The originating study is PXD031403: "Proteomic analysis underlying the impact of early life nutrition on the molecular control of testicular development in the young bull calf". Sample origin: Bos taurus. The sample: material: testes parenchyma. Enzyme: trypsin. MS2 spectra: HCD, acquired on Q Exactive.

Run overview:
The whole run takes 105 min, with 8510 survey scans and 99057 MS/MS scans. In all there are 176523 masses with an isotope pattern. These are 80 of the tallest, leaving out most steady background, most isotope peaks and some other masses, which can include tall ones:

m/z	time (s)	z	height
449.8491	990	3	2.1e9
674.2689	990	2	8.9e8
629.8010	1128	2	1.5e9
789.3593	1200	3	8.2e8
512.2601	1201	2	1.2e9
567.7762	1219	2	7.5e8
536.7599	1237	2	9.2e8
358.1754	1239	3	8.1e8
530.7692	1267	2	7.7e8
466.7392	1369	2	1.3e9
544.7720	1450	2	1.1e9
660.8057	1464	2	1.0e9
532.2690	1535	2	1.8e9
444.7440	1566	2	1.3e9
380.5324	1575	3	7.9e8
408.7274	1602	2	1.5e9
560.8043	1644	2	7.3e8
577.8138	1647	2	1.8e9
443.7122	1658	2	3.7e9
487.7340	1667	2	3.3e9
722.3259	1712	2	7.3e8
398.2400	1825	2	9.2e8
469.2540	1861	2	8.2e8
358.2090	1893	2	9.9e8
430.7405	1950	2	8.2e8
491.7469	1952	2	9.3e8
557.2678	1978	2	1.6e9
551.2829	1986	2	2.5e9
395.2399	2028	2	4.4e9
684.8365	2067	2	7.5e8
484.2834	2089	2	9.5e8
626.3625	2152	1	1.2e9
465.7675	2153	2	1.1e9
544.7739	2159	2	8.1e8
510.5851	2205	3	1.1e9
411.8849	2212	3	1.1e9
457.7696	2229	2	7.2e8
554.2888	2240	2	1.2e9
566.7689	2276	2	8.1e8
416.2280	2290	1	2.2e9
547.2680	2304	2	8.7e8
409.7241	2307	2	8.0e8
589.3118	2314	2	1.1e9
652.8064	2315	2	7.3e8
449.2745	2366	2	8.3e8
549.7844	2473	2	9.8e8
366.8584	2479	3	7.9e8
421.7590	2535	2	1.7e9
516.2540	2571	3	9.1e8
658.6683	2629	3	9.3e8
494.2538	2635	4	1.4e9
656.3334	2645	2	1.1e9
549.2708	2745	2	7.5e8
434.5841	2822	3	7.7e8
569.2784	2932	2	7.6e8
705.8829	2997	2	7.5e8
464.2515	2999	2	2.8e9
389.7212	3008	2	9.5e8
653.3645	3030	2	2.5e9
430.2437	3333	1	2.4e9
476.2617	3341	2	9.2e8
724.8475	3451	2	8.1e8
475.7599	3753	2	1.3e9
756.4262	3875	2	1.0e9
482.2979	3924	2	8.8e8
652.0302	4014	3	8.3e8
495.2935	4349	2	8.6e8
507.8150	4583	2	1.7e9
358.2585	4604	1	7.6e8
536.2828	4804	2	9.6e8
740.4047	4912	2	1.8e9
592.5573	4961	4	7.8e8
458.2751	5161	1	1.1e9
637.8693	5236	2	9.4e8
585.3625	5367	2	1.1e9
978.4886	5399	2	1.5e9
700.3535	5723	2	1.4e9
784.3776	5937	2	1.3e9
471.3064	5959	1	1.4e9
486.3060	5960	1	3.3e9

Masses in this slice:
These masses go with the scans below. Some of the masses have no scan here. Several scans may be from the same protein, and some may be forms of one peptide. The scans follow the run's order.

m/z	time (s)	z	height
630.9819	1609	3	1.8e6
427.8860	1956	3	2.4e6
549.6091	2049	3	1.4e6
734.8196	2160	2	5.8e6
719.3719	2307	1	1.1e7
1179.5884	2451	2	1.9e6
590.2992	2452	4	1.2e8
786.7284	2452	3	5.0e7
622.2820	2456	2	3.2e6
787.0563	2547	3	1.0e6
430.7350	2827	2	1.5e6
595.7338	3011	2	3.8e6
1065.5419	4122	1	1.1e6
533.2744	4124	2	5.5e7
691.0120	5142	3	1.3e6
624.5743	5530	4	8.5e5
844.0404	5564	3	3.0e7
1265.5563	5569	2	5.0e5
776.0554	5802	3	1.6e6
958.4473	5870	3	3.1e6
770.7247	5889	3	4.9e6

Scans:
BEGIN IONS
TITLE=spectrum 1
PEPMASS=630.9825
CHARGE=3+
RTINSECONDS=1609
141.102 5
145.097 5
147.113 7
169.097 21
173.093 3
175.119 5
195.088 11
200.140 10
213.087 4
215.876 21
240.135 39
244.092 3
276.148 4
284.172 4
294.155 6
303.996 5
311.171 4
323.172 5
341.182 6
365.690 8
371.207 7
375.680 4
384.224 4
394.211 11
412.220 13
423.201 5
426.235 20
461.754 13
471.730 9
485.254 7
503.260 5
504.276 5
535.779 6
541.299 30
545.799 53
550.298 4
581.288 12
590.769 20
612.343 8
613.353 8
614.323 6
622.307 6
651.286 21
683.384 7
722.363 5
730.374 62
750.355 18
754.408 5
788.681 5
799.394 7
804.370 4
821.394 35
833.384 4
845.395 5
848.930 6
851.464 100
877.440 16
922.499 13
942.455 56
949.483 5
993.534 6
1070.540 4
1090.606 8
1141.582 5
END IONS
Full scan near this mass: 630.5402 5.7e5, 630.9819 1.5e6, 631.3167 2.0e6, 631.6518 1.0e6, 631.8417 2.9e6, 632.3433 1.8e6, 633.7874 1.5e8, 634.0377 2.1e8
Candidate peptides:
  HGVEGGNVAKPDPEVTER (confidence 99%)
Explained peaks:
mz,ion
730.374,y6
942.455,y8
821.394,b9
651.286,b7
750.355,b8
877.440,y17++
412.220,AKPD internal
581.288,b12++
195.088,b2
471.730,y8++
365.690,y6++
799.394,y15++
535.779,y9++
848.930,y16++
341.182,KPD internal
294.155,b3
949.483,b10
1141.582,y10
175.119,y1
722.363,a8
504.276,y4
845.395,y7
423.201,b4
804.370,b9-NH3
1070.540,y9
375.680,b8++
276.148,b3-H2O
244.092,EGG internal

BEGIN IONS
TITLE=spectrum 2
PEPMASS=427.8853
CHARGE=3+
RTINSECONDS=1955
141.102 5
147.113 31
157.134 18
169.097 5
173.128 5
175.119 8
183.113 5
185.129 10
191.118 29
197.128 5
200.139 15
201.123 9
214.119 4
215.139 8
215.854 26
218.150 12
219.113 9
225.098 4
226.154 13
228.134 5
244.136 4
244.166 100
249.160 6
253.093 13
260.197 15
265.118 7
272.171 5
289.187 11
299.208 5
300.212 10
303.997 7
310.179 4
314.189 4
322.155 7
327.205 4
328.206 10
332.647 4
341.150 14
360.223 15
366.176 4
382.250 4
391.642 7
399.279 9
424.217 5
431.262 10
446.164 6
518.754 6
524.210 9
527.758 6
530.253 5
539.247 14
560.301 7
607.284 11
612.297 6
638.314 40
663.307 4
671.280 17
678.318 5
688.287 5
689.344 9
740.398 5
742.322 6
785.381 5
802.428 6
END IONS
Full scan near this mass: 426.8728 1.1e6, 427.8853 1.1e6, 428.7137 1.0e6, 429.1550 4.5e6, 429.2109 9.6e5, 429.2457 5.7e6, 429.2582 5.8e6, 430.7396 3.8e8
Candidate peptides:
  NLDHIEEAAAAK (confidence 99%)
Explained peaks:
mz,ion
147.113,y1
360.223,y4
200.139,a2
218.150,y2
289.187,y3
431.262,y5
201.123,y2-NH3
689.344,y7
560.301,y6
802.428,y8
527.758,y10++
518.754,y10-H2O++
228.134,b2
214.119,AAA internal
366.176,LDH internal
Further peaks fit a co-eluting peptide: AFVDNYK, 2+, precursor 428.71. Ions: b2 219.113, y3 424.217, y4 539.247, y5 638.314, y6 785.381

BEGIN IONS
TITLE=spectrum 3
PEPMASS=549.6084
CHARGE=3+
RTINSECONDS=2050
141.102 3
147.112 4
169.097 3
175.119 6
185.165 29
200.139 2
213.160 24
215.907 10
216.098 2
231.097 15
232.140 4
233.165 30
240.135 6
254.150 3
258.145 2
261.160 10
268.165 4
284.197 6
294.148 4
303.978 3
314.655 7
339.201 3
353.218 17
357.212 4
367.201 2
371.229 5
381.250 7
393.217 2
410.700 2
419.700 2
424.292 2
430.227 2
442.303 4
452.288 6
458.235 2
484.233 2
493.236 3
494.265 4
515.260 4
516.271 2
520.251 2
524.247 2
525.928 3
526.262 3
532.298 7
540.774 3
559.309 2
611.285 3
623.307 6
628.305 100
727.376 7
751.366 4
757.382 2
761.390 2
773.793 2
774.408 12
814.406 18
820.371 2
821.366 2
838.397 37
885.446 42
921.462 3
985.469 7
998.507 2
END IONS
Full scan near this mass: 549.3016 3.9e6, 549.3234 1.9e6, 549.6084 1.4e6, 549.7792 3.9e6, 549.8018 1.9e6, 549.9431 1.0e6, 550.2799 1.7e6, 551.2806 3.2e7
Candidate peptides:
  APELGHGVEGGNVAKPD (confidence 45%)
Explained peaks:
mz,ion
231.097,y2
294.148,b6-H2O++
526.262,y16+++ 13C
141.102,a2
525.928,y16+++
169.097,b2
393.217,b4-H2O
757.382,y8
761.390,b8
430.227,y4

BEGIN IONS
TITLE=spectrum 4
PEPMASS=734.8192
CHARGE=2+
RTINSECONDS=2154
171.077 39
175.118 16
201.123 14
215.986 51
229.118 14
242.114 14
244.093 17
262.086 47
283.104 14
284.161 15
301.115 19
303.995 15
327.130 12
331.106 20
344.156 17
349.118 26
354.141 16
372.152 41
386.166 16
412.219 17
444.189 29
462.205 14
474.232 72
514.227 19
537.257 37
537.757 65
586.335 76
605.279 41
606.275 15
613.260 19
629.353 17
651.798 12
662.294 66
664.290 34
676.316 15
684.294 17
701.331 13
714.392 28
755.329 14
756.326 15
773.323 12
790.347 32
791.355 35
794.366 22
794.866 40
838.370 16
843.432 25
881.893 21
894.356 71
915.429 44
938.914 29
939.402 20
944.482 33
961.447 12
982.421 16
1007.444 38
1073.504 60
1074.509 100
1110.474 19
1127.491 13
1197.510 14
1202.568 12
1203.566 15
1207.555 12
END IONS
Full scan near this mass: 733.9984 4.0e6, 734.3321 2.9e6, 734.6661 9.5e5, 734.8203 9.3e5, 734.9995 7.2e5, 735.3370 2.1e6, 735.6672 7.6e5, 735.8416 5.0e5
Candidate peptides:
  M[Oxidation]NSLLGC[Carbamidomethyl]APHQ[Deamidated]HS (confidence 30%)
Explained peaks:
mz,ion
894.356,y8
262.086,b2
372.152,y3
1007.444,y9
444.189,b4-H2O
349.118,b3
331.106,b3-H2O
354.141,y3-H2O
606.275,y5
462.205,b4
1207.555,y11

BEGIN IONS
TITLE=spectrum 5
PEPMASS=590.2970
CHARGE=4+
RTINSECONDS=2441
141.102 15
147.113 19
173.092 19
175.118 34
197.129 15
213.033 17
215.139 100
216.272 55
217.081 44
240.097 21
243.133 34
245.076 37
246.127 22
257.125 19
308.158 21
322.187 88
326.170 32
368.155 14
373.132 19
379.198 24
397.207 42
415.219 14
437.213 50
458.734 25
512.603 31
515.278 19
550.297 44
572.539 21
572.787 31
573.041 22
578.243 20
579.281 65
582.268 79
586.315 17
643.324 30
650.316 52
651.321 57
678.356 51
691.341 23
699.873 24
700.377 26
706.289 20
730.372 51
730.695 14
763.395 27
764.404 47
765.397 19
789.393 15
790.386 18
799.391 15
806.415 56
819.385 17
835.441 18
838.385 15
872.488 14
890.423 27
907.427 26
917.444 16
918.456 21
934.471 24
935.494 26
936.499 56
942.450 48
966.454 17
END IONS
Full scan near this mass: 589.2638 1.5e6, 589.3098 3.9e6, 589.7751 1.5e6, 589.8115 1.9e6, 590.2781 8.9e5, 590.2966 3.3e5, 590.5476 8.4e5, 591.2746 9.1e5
Relative to scan 1, the neutral mass is about 467.23 Da heavier. Recurring here: scan 1's y1, y6, y8 and y15++.
Candidate peptides:
  APELGHGVEGGNVAKPDPEVTER (confidence 90%)
Explained peaks:
mz,ion
730.372,y6
942.450,y8
175.118,y1
572.787,y22++++ 13C
573.041,y22++++ 13C2
572.539,y22++++
308.158,y5-H2O++
790.386,y15-H2O++
141.102,a2
799.391,y15++
730.695,y21+++
Further peaks fit a co-eluting peptide: DEQQQLDFR, 2+, precursor 589.78. Ions: b2 245.076, y2 322.187, b3 373.132, y3 437.213, y4 550.297, y5 678.356, y6 806.415, y7 934.471

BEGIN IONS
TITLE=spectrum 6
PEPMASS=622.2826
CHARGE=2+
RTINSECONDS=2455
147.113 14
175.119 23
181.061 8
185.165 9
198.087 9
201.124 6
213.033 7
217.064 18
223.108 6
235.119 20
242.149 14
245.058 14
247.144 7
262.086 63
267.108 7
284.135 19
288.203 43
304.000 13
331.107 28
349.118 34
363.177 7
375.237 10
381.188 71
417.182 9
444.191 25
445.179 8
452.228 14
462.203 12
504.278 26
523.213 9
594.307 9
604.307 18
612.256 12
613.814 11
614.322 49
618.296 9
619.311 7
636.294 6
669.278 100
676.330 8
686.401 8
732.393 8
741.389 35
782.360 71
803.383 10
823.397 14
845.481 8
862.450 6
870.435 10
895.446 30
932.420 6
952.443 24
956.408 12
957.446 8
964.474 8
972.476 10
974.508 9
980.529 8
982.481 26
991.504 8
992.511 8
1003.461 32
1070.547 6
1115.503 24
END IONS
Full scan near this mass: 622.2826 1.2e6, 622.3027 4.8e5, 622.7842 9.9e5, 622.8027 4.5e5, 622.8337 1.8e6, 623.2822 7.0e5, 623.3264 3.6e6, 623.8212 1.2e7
Candidate peptides:
  M[Oxidation]NSLLGC[Carbamidomethyl]APHQ (confidence 99%)
Explained peaks:
mz,ion
669.278,y6
381.188,y3
782.360,y7
262.086,b2
349.118,b3
895.446,y8
331.107,b3-H2O
982.481,y9
444.191,b4-H2O
235.119,PH internal
284.135,y2
452.228,y4
245.058,b2-NH3
612.256,y5
462.203,b4
198.087,b2-CH4SO
964.474,y9-H2O
445.179,b4-NH3
363.177,y3-H2O
267.108,y2-NH3
201.124,SL internal

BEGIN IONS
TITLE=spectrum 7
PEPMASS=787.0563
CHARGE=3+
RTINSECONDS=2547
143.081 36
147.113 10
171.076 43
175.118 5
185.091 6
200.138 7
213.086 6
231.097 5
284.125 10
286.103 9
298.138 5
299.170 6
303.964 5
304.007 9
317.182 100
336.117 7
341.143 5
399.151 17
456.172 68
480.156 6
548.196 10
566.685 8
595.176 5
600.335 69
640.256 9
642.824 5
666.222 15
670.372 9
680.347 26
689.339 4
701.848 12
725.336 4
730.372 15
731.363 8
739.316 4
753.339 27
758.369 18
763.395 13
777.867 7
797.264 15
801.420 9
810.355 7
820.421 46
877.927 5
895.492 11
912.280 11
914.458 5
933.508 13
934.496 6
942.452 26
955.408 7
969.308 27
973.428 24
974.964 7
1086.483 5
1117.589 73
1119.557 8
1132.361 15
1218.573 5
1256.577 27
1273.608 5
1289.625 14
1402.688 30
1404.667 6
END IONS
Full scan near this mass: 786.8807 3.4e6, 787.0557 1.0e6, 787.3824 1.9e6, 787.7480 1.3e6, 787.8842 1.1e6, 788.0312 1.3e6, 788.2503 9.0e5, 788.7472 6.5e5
Compared with scan 5, the neutral mass is about 0.99 Da heavier. Recurring here: scan 5's y1, y6 and y8.
Candidate peptides:
  APELGHGVEGGN[Deamidated]VAKPDPEVTER (confidence 75%)
Explained peaks:
mz,ion
942.452,y8
730.372,y6
1289.625,b14
974.964,y19++
298.138,b3
1218.573,b13
877.927,y17++
175.118,y1

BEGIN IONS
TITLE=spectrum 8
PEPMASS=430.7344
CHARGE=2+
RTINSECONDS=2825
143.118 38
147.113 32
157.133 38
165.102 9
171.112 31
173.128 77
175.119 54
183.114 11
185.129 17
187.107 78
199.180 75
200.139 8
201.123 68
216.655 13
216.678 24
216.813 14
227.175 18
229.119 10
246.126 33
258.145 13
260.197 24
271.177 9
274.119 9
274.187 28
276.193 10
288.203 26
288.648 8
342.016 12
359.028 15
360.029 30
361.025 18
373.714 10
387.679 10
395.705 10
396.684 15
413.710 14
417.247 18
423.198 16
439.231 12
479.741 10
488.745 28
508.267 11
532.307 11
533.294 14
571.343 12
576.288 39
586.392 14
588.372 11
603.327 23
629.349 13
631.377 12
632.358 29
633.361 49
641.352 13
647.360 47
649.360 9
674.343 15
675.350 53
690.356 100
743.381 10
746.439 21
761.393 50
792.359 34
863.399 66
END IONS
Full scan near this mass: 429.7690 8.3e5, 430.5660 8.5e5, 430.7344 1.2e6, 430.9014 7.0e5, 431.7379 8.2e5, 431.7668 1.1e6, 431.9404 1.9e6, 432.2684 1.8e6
Candidate peptides:
  VASWELR (confidence 99%)
Explained peaks:
mz,ion
690.356,y5
175.119,y1
761.393,y6
143.118,a2
171.112,b2
288.203,y2
603.327,y4
417.247,y3
258.145,b3
743.381,y6-H2O
271.177,y2-NH3
Further peaks fit a co-eluting peptide: LSIIATDHTYR, 3+, precursor 430.57. Ions: b2 201.123, y3 439.231, y4 576.288, y6 792.359, y7 863.399

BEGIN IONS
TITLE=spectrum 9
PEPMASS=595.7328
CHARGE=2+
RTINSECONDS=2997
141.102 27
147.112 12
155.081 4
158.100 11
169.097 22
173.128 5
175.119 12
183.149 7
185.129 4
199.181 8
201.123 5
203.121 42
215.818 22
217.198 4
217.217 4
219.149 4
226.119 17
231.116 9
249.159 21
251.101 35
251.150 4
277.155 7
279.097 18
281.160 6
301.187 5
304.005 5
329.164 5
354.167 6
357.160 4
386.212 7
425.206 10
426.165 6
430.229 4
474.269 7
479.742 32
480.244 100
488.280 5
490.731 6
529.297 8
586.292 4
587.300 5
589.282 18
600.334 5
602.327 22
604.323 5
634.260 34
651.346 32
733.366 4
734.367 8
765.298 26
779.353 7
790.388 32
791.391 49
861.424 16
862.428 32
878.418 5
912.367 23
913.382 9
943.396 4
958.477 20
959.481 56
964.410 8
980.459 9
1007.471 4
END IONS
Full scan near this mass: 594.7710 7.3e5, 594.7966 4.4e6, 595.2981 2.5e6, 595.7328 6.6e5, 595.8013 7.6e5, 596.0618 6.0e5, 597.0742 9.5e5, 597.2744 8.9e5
Candidate peptides:
  DYFMSC[Carbamidomethyl]PN[Deamidated]R (confidence 60%)
Explained peaks:
mz,ion
251.101,a2
634.260,y5
765.298,y6
912.367,y7
279.097,b2
175.119,y1
426.165,b3

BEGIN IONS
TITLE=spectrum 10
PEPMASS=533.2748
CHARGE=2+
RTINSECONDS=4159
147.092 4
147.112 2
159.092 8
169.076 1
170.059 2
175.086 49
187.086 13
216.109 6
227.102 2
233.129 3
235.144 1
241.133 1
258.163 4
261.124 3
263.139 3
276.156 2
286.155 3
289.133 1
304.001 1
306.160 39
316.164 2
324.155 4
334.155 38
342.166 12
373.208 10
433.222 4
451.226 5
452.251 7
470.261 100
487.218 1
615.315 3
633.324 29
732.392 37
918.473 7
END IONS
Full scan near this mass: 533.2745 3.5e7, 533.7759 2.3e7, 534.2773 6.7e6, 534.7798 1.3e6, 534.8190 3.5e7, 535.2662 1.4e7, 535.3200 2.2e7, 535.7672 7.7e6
Candidate peptides:
  FWVYPPEK (confidence 99%)
Explained peaks:
mz,ion
470.261,y4
306.160,a2
334.155,b2
732.392,y6
633.324,y5
373.208,y3
159.092,imm W
452.251,y4-H2O
918.473,y7
451.226,y7-NH3++
324.155,PPE internal
433.222,b3
263.139,VY internal
233.129,YP-CO internal
615.315,y5-H2O
261.124,YP internal
286.155,WV internal
147.112,y1
227.102,PE internal
276.156,y2
235.144,VY-CO internal
487.218,YPPE internal

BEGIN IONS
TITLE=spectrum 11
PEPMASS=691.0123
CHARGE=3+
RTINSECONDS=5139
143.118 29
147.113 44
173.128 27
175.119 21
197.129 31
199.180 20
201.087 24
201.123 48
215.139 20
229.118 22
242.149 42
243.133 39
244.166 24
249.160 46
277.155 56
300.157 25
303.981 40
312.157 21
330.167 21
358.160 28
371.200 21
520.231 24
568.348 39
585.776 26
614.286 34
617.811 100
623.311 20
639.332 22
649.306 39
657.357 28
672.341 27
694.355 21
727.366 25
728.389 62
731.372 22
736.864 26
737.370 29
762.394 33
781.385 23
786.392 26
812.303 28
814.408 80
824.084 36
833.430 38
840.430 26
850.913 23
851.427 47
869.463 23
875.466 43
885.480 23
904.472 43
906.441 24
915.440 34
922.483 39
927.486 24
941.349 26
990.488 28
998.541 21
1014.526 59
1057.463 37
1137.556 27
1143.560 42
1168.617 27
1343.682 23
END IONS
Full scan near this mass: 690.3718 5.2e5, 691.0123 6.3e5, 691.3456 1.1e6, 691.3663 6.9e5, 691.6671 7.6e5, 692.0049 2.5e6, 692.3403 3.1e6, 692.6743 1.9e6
Candidate peptides:
  AGIEDIESLESLSLDQHSK (confidence 99%)
Explained peaks:
mz,ion
814.408,y7
1014.526,y9
147.113,y1
1143.560,y10
242.149,b3
614.286,y5
915.440,y16++
737.370,y13++ 13C
358.160,IED internal
672.341,y12++
736.864,y13++
300.157,GIE internal
727.366,y6
927.486,y8
906.441,y16-H2O++
1343.682,y12
850.913,y15++
330.167,IES internal
312.157,IES-H2O internal
Further peaks fit a co-eluting peptide: VDGHTLASSNTDFAFSLYK, 3+, precursor 691.67. Ions: b6 623.311, y5 657.357, b7 694.355, b8 781.385, y7 875.466, y8 990.488

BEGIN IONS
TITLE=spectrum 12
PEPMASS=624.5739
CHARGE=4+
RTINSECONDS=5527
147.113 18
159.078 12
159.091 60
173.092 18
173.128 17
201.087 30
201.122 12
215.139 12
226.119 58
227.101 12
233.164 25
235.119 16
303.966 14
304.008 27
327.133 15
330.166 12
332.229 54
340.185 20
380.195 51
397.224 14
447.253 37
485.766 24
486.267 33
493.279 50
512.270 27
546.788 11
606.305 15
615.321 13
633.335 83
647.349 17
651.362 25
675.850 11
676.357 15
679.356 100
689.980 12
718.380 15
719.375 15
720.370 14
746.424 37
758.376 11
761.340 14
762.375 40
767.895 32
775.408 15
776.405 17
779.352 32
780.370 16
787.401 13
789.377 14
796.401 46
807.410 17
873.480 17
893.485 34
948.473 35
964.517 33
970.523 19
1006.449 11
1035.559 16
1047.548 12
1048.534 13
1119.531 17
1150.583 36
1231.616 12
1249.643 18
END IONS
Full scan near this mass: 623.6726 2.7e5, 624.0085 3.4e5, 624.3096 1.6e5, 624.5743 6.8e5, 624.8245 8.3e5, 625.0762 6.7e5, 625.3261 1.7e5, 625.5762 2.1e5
Candidate peptides:
  IEHLWPQGPSTVDAAFLWDK[Carbamidomethyl]K (confidence 90%)
Explained peaks:
mz,ion
679.356,b5
633.335,y4
159.091,imm W
226.119,PQ internal
332.229,y2
380.195,b3
493.279,b4
796.401,y14++
746.424,y5
447.253,y3
1150.583,y9
893.485,y6
964.517,y7
767.895,y13++
512.270,y13+++
651.362,a5
340.185,b5++
147.113,y1
1249.643,y10
173.128,TV-CO internal
776.405,b6
1035.559,y8
719.375,y12++
606.305,y16+++
676.357,y11++ 13C
397.224,LWP internal
787.401,y14-H2O++
615.321,y4-H2O
215.139,a2
201.122,TV internal
675.850,y11++

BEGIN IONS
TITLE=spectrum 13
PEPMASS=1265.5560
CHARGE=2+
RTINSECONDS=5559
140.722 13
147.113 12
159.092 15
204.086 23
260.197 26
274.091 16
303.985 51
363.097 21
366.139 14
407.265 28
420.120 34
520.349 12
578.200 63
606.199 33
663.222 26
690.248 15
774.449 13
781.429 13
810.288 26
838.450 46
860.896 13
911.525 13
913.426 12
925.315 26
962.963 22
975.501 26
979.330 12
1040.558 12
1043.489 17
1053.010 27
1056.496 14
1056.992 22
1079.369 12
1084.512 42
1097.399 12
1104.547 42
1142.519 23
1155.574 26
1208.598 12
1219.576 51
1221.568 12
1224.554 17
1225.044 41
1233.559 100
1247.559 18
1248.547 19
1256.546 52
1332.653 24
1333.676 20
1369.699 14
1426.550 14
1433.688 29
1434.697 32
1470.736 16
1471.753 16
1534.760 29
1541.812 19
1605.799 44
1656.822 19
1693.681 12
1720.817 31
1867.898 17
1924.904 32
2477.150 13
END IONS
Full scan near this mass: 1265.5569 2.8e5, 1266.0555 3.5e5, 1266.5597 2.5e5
Candidate peptides:
  C[Carbamidomethyl]SDGWGFDATTLDEHGNM[Oxidation]LFLK (confidence 99%)
Explained peaks:
mz,ion
1233.559,precursor-CH4SO++
578.200,a5
1256.546,precursor-H2O++
1219.576,y10
838.450,y7
1605.799,y14
1104.547,y9
1084.512,y19++
420.120,b4
606.199,b5
1924.904,y17
1720.817,y15
1534.760,y13
407.265,y3
810.288,b7
1155.574,y10-CH4SO
260.197,y2
925.315,b8
663.222,b6
975.501,y8
1332.653,y11
962.963,y17++
363.097,b3
1656.822,y15-CH4SO
1867.898,y16
159.092,imm W
1426.550,b13
774.449,y7-CH4SO
781.429,y6
1040.558,y9-CH4SO
1097.399,b10
147.113,y1
520.349,y4

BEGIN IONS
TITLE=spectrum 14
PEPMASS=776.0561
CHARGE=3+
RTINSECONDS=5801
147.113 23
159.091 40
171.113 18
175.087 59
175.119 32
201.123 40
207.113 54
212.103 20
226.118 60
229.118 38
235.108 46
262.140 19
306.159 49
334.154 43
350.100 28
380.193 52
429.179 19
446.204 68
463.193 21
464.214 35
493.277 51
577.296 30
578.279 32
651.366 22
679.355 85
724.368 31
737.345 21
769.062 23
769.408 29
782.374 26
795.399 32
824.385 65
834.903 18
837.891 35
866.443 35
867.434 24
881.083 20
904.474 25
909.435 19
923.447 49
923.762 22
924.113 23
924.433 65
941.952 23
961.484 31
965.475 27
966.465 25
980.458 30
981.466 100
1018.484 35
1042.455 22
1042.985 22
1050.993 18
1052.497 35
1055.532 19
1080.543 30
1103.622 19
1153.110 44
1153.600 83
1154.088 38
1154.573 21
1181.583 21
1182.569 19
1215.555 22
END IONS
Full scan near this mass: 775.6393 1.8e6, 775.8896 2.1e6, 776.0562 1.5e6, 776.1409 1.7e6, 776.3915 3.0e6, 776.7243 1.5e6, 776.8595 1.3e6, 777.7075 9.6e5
Compared with scan 12, this peptide measures about 169.12 Da lighter. Shared peaks include that scan's b3, b4, b5 and y1. Moved by the same mass: scan 12's y4 to 464.214 (y3 here), y5 to 577.296 (y4 here), y6 to 724.368 (y5 here), y7 to 795.399 (y6 here), y8 to 866.443 (y7 here).
Candidate peptides:
  IEHLWPQGPSTVDAAFLW[Oxidation]DK (confidence 90%)
Explained peaks:
mz,ion
981.466,y8
679.355,b5
446.204,y3-H2O
380.193,b3
493.277,b4
159.091,imm W
866.443,y7
464.214,y3
795.399,y6
724.368,y5
961.484,b8
1080.543,y9
577.296,y4
965.475,y17-NH3++
904.474,b7
147.113,y1
651.366,a5
1181.583,y10
262.140,y2

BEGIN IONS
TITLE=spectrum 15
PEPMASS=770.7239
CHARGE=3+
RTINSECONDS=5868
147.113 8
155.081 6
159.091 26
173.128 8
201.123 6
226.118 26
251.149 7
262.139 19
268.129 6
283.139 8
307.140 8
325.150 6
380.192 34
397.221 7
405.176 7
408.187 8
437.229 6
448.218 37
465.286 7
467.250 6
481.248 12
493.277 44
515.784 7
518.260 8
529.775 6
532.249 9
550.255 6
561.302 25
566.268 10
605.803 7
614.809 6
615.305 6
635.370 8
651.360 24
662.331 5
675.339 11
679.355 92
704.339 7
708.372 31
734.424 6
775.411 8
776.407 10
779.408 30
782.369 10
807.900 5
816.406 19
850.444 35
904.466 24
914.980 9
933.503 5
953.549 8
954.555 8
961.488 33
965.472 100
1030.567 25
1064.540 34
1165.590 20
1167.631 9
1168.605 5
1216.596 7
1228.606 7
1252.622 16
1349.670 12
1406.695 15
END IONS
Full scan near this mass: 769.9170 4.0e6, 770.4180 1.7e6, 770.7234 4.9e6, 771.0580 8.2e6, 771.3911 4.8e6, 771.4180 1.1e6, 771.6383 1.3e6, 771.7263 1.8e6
Relative to scan 14, the neutral mass is about 16.00 Da lighter. The peaks in common include scan 14's b3, b4, b5, b7, b8, y1 and y2. Moved by the same mass: that scan's y3 to 448.218, y4 to 561.302, y5 to 708.372, y6 to 779.408, y7 to 850.444.
Candidate peptides:
  IEHLWPQGPSTVDAAFLWDK (confidence 99%)
Explained peaks:
mz,ion
965.472,y8
679.355,b5
493.277,b4
448.218,y3
850.444,y7
1064.540,y9
380.192,b3
961.488,b8
708.372,y5
779.408,y6
226.118,PQ internal
159.091,imm W
561.302,y4
904.466,b7
651.360,a5
1165.590,y10
816.406,y15++
262.139,y2
1252.622,y11
1406.695,y13
481.248,b8++
1349.670,y12
675.339,y12++
566.268,EHLW internal
776.407,b6
147.113,y1
173.128,TV-CO internal
283.139,PQG internal
405.176,DAAF internal
251.149,HL internal
1228.606,b11-H2O
397.221,LWP internal
201.123,TV internal
437.229,HLW internal
615.305,b11-NH3++
155.081,GP internal
529.775,b9++
614.809,b11-H2O++
807.900,y15-NH3++

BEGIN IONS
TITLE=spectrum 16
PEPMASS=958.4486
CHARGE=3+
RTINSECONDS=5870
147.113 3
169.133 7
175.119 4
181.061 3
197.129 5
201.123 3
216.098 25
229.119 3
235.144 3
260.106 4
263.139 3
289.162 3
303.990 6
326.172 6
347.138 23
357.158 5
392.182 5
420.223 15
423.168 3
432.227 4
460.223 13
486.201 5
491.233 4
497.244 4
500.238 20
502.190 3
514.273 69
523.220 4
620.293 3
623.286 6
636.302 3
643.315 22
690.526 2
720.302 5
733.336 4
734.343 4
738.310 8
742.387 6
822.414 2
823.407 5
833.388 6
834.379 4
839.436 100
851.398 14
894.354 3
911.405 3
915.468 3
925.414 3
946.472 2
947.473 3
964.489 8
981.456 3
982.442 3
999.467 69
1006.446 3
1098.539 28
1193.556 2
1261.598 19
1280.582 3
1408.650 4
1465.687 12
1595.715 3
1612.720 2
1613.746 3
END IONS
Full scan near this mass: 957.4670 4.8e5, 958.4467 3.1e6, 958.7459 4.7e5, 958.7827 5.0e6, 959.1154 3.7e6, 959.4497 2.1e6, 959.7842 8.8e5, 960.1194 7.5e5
Candidate peptides:
  SQMIYDIIDNSQGFYVC[Carbamidomethyl]PVEPQNR (confidence 99%)
Explained peaks:
mz,ion
839.436,y7
514.273,y4
999.467,y8
1098.539,y9
216.098,b2
347.138,b3
643.315,y5
500.238,y8++
1261.598,y10
420.223,y7++
851.398,b7
460.223,b4
964.489,b8
738.310,b6
169.133,PV-CO internal
742.387,y6
833.388,b7-H2O
326.172,PVE internal
623.286,b5
720.302,b6-H2O
357.158,VC[Carbamidomethyl]P internal
823.407,a7
197.129,PV internal
486.201,C[Carbamidomethyl]PVE internal
392.182,IYD internal
523.220,MIYD internal
260.106,QM internal
491.233,y8-H2O++
432.227,a4
175.119,y1
1408.650,b12
497.244,y4-NH3
982.442,y8-NH3
423.168,YVC[Carbamidomethyl] internal
235.144,YV-CO internal
947.473,b8-H2O 13C
1595.715,b14-NH3
1280.582,b11
289.162,y2
263.139,YV internal
201.123,DI-CO internal
229.119,DI internal
981.456,y8-H2O
946.472,b8-H2O
1193.556,b10
822.414,y7-NH3
1612.720,b14

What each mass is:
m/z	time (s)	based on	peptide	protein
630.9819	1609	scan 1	HGVEGGNVAKPDPEVTER	HPX
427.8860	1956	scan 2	NLDHIEEAAAAK	PDZD8
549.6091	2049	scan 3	APELGHGVEGGNVAKPD (only a guess)	HPX, if the peptide is right
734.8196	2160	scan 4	M[Oxidation]NSLLGC[Carbamidomethyl]APHQ[Deamidated]HS (only a guess)	HPX, if the peptide is right
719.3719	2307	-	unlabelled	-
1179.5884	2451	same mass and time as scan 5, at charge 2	APELGHGVEGGNVAKPDPEVTER	HPX
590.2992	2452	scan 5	APELGHGVEGGNVAKPDPEVTER	HPX
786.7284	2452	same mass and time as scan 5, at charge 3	APELGHGVEGGNVAKPDPEVTER	HPX
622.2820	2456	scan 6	M[Oxidation]NSLLGC[Carbamidomethyl]APHQ	HPX
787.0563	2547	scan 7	APELGHGVEGGN[Deamidated]VAKPDPEVTER (uncertain)	HPX, if the peptide is right
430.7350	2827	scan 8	VASWELR	SMARCD2 (or a close relative)
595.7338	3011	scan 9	DYFMSC[Carbamidomethyl]PN[Deamidated]R (uncertain)	HPX, if the peptide is right
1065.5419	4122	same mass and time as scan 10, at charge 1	FWVYPPEK	HPX
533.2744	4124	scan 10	FWVYPPEK	HPX
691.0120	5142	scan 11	AGIEDIESLESLSLDQHSK	PDZD8
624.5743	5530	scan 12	IEHLWPQGPSTVDAAFLWDK[Carbamidomethyl]K	HPX
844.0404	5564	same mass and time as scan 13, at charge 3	C[Carbamidomethyl]SDGWGFDATTLDEHGNM[Oxidation]LFLK	HPX
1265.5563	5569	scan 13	C[Carbamidomethyl]SDGWGFDATTLDEHGNM[Oxidation]LFLK	HPX
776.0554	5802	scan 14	IEHLWPQGPSTVDAAFLW[Oxidation]DK	HPX
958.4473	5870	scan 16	SQMIYDIIDNSQGFYVC[Carbamidomethyl]PVEPQNR	PSAT1
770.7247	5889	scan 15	IEHLWPQGPSTVDAAFLWDK	HPX

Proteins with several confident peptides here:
- Scans 1, 5, 6, 10, 12, 13, 14 and 15: 7 peptides of Hemopexin (HPX, Q3SZV7). These scans cover residues 29-73, 118-125, 290-310 and 447-457 of its 459 residues. Scans 3, 4, 7 and 9 may belong here too.
- Scans 2 and 11: 2 peptides of PDZ domain-containing protein 8 (PDZD8, E1BPC2). These scans cover residues 639-650 and 1096-1114 of its 1154 residues.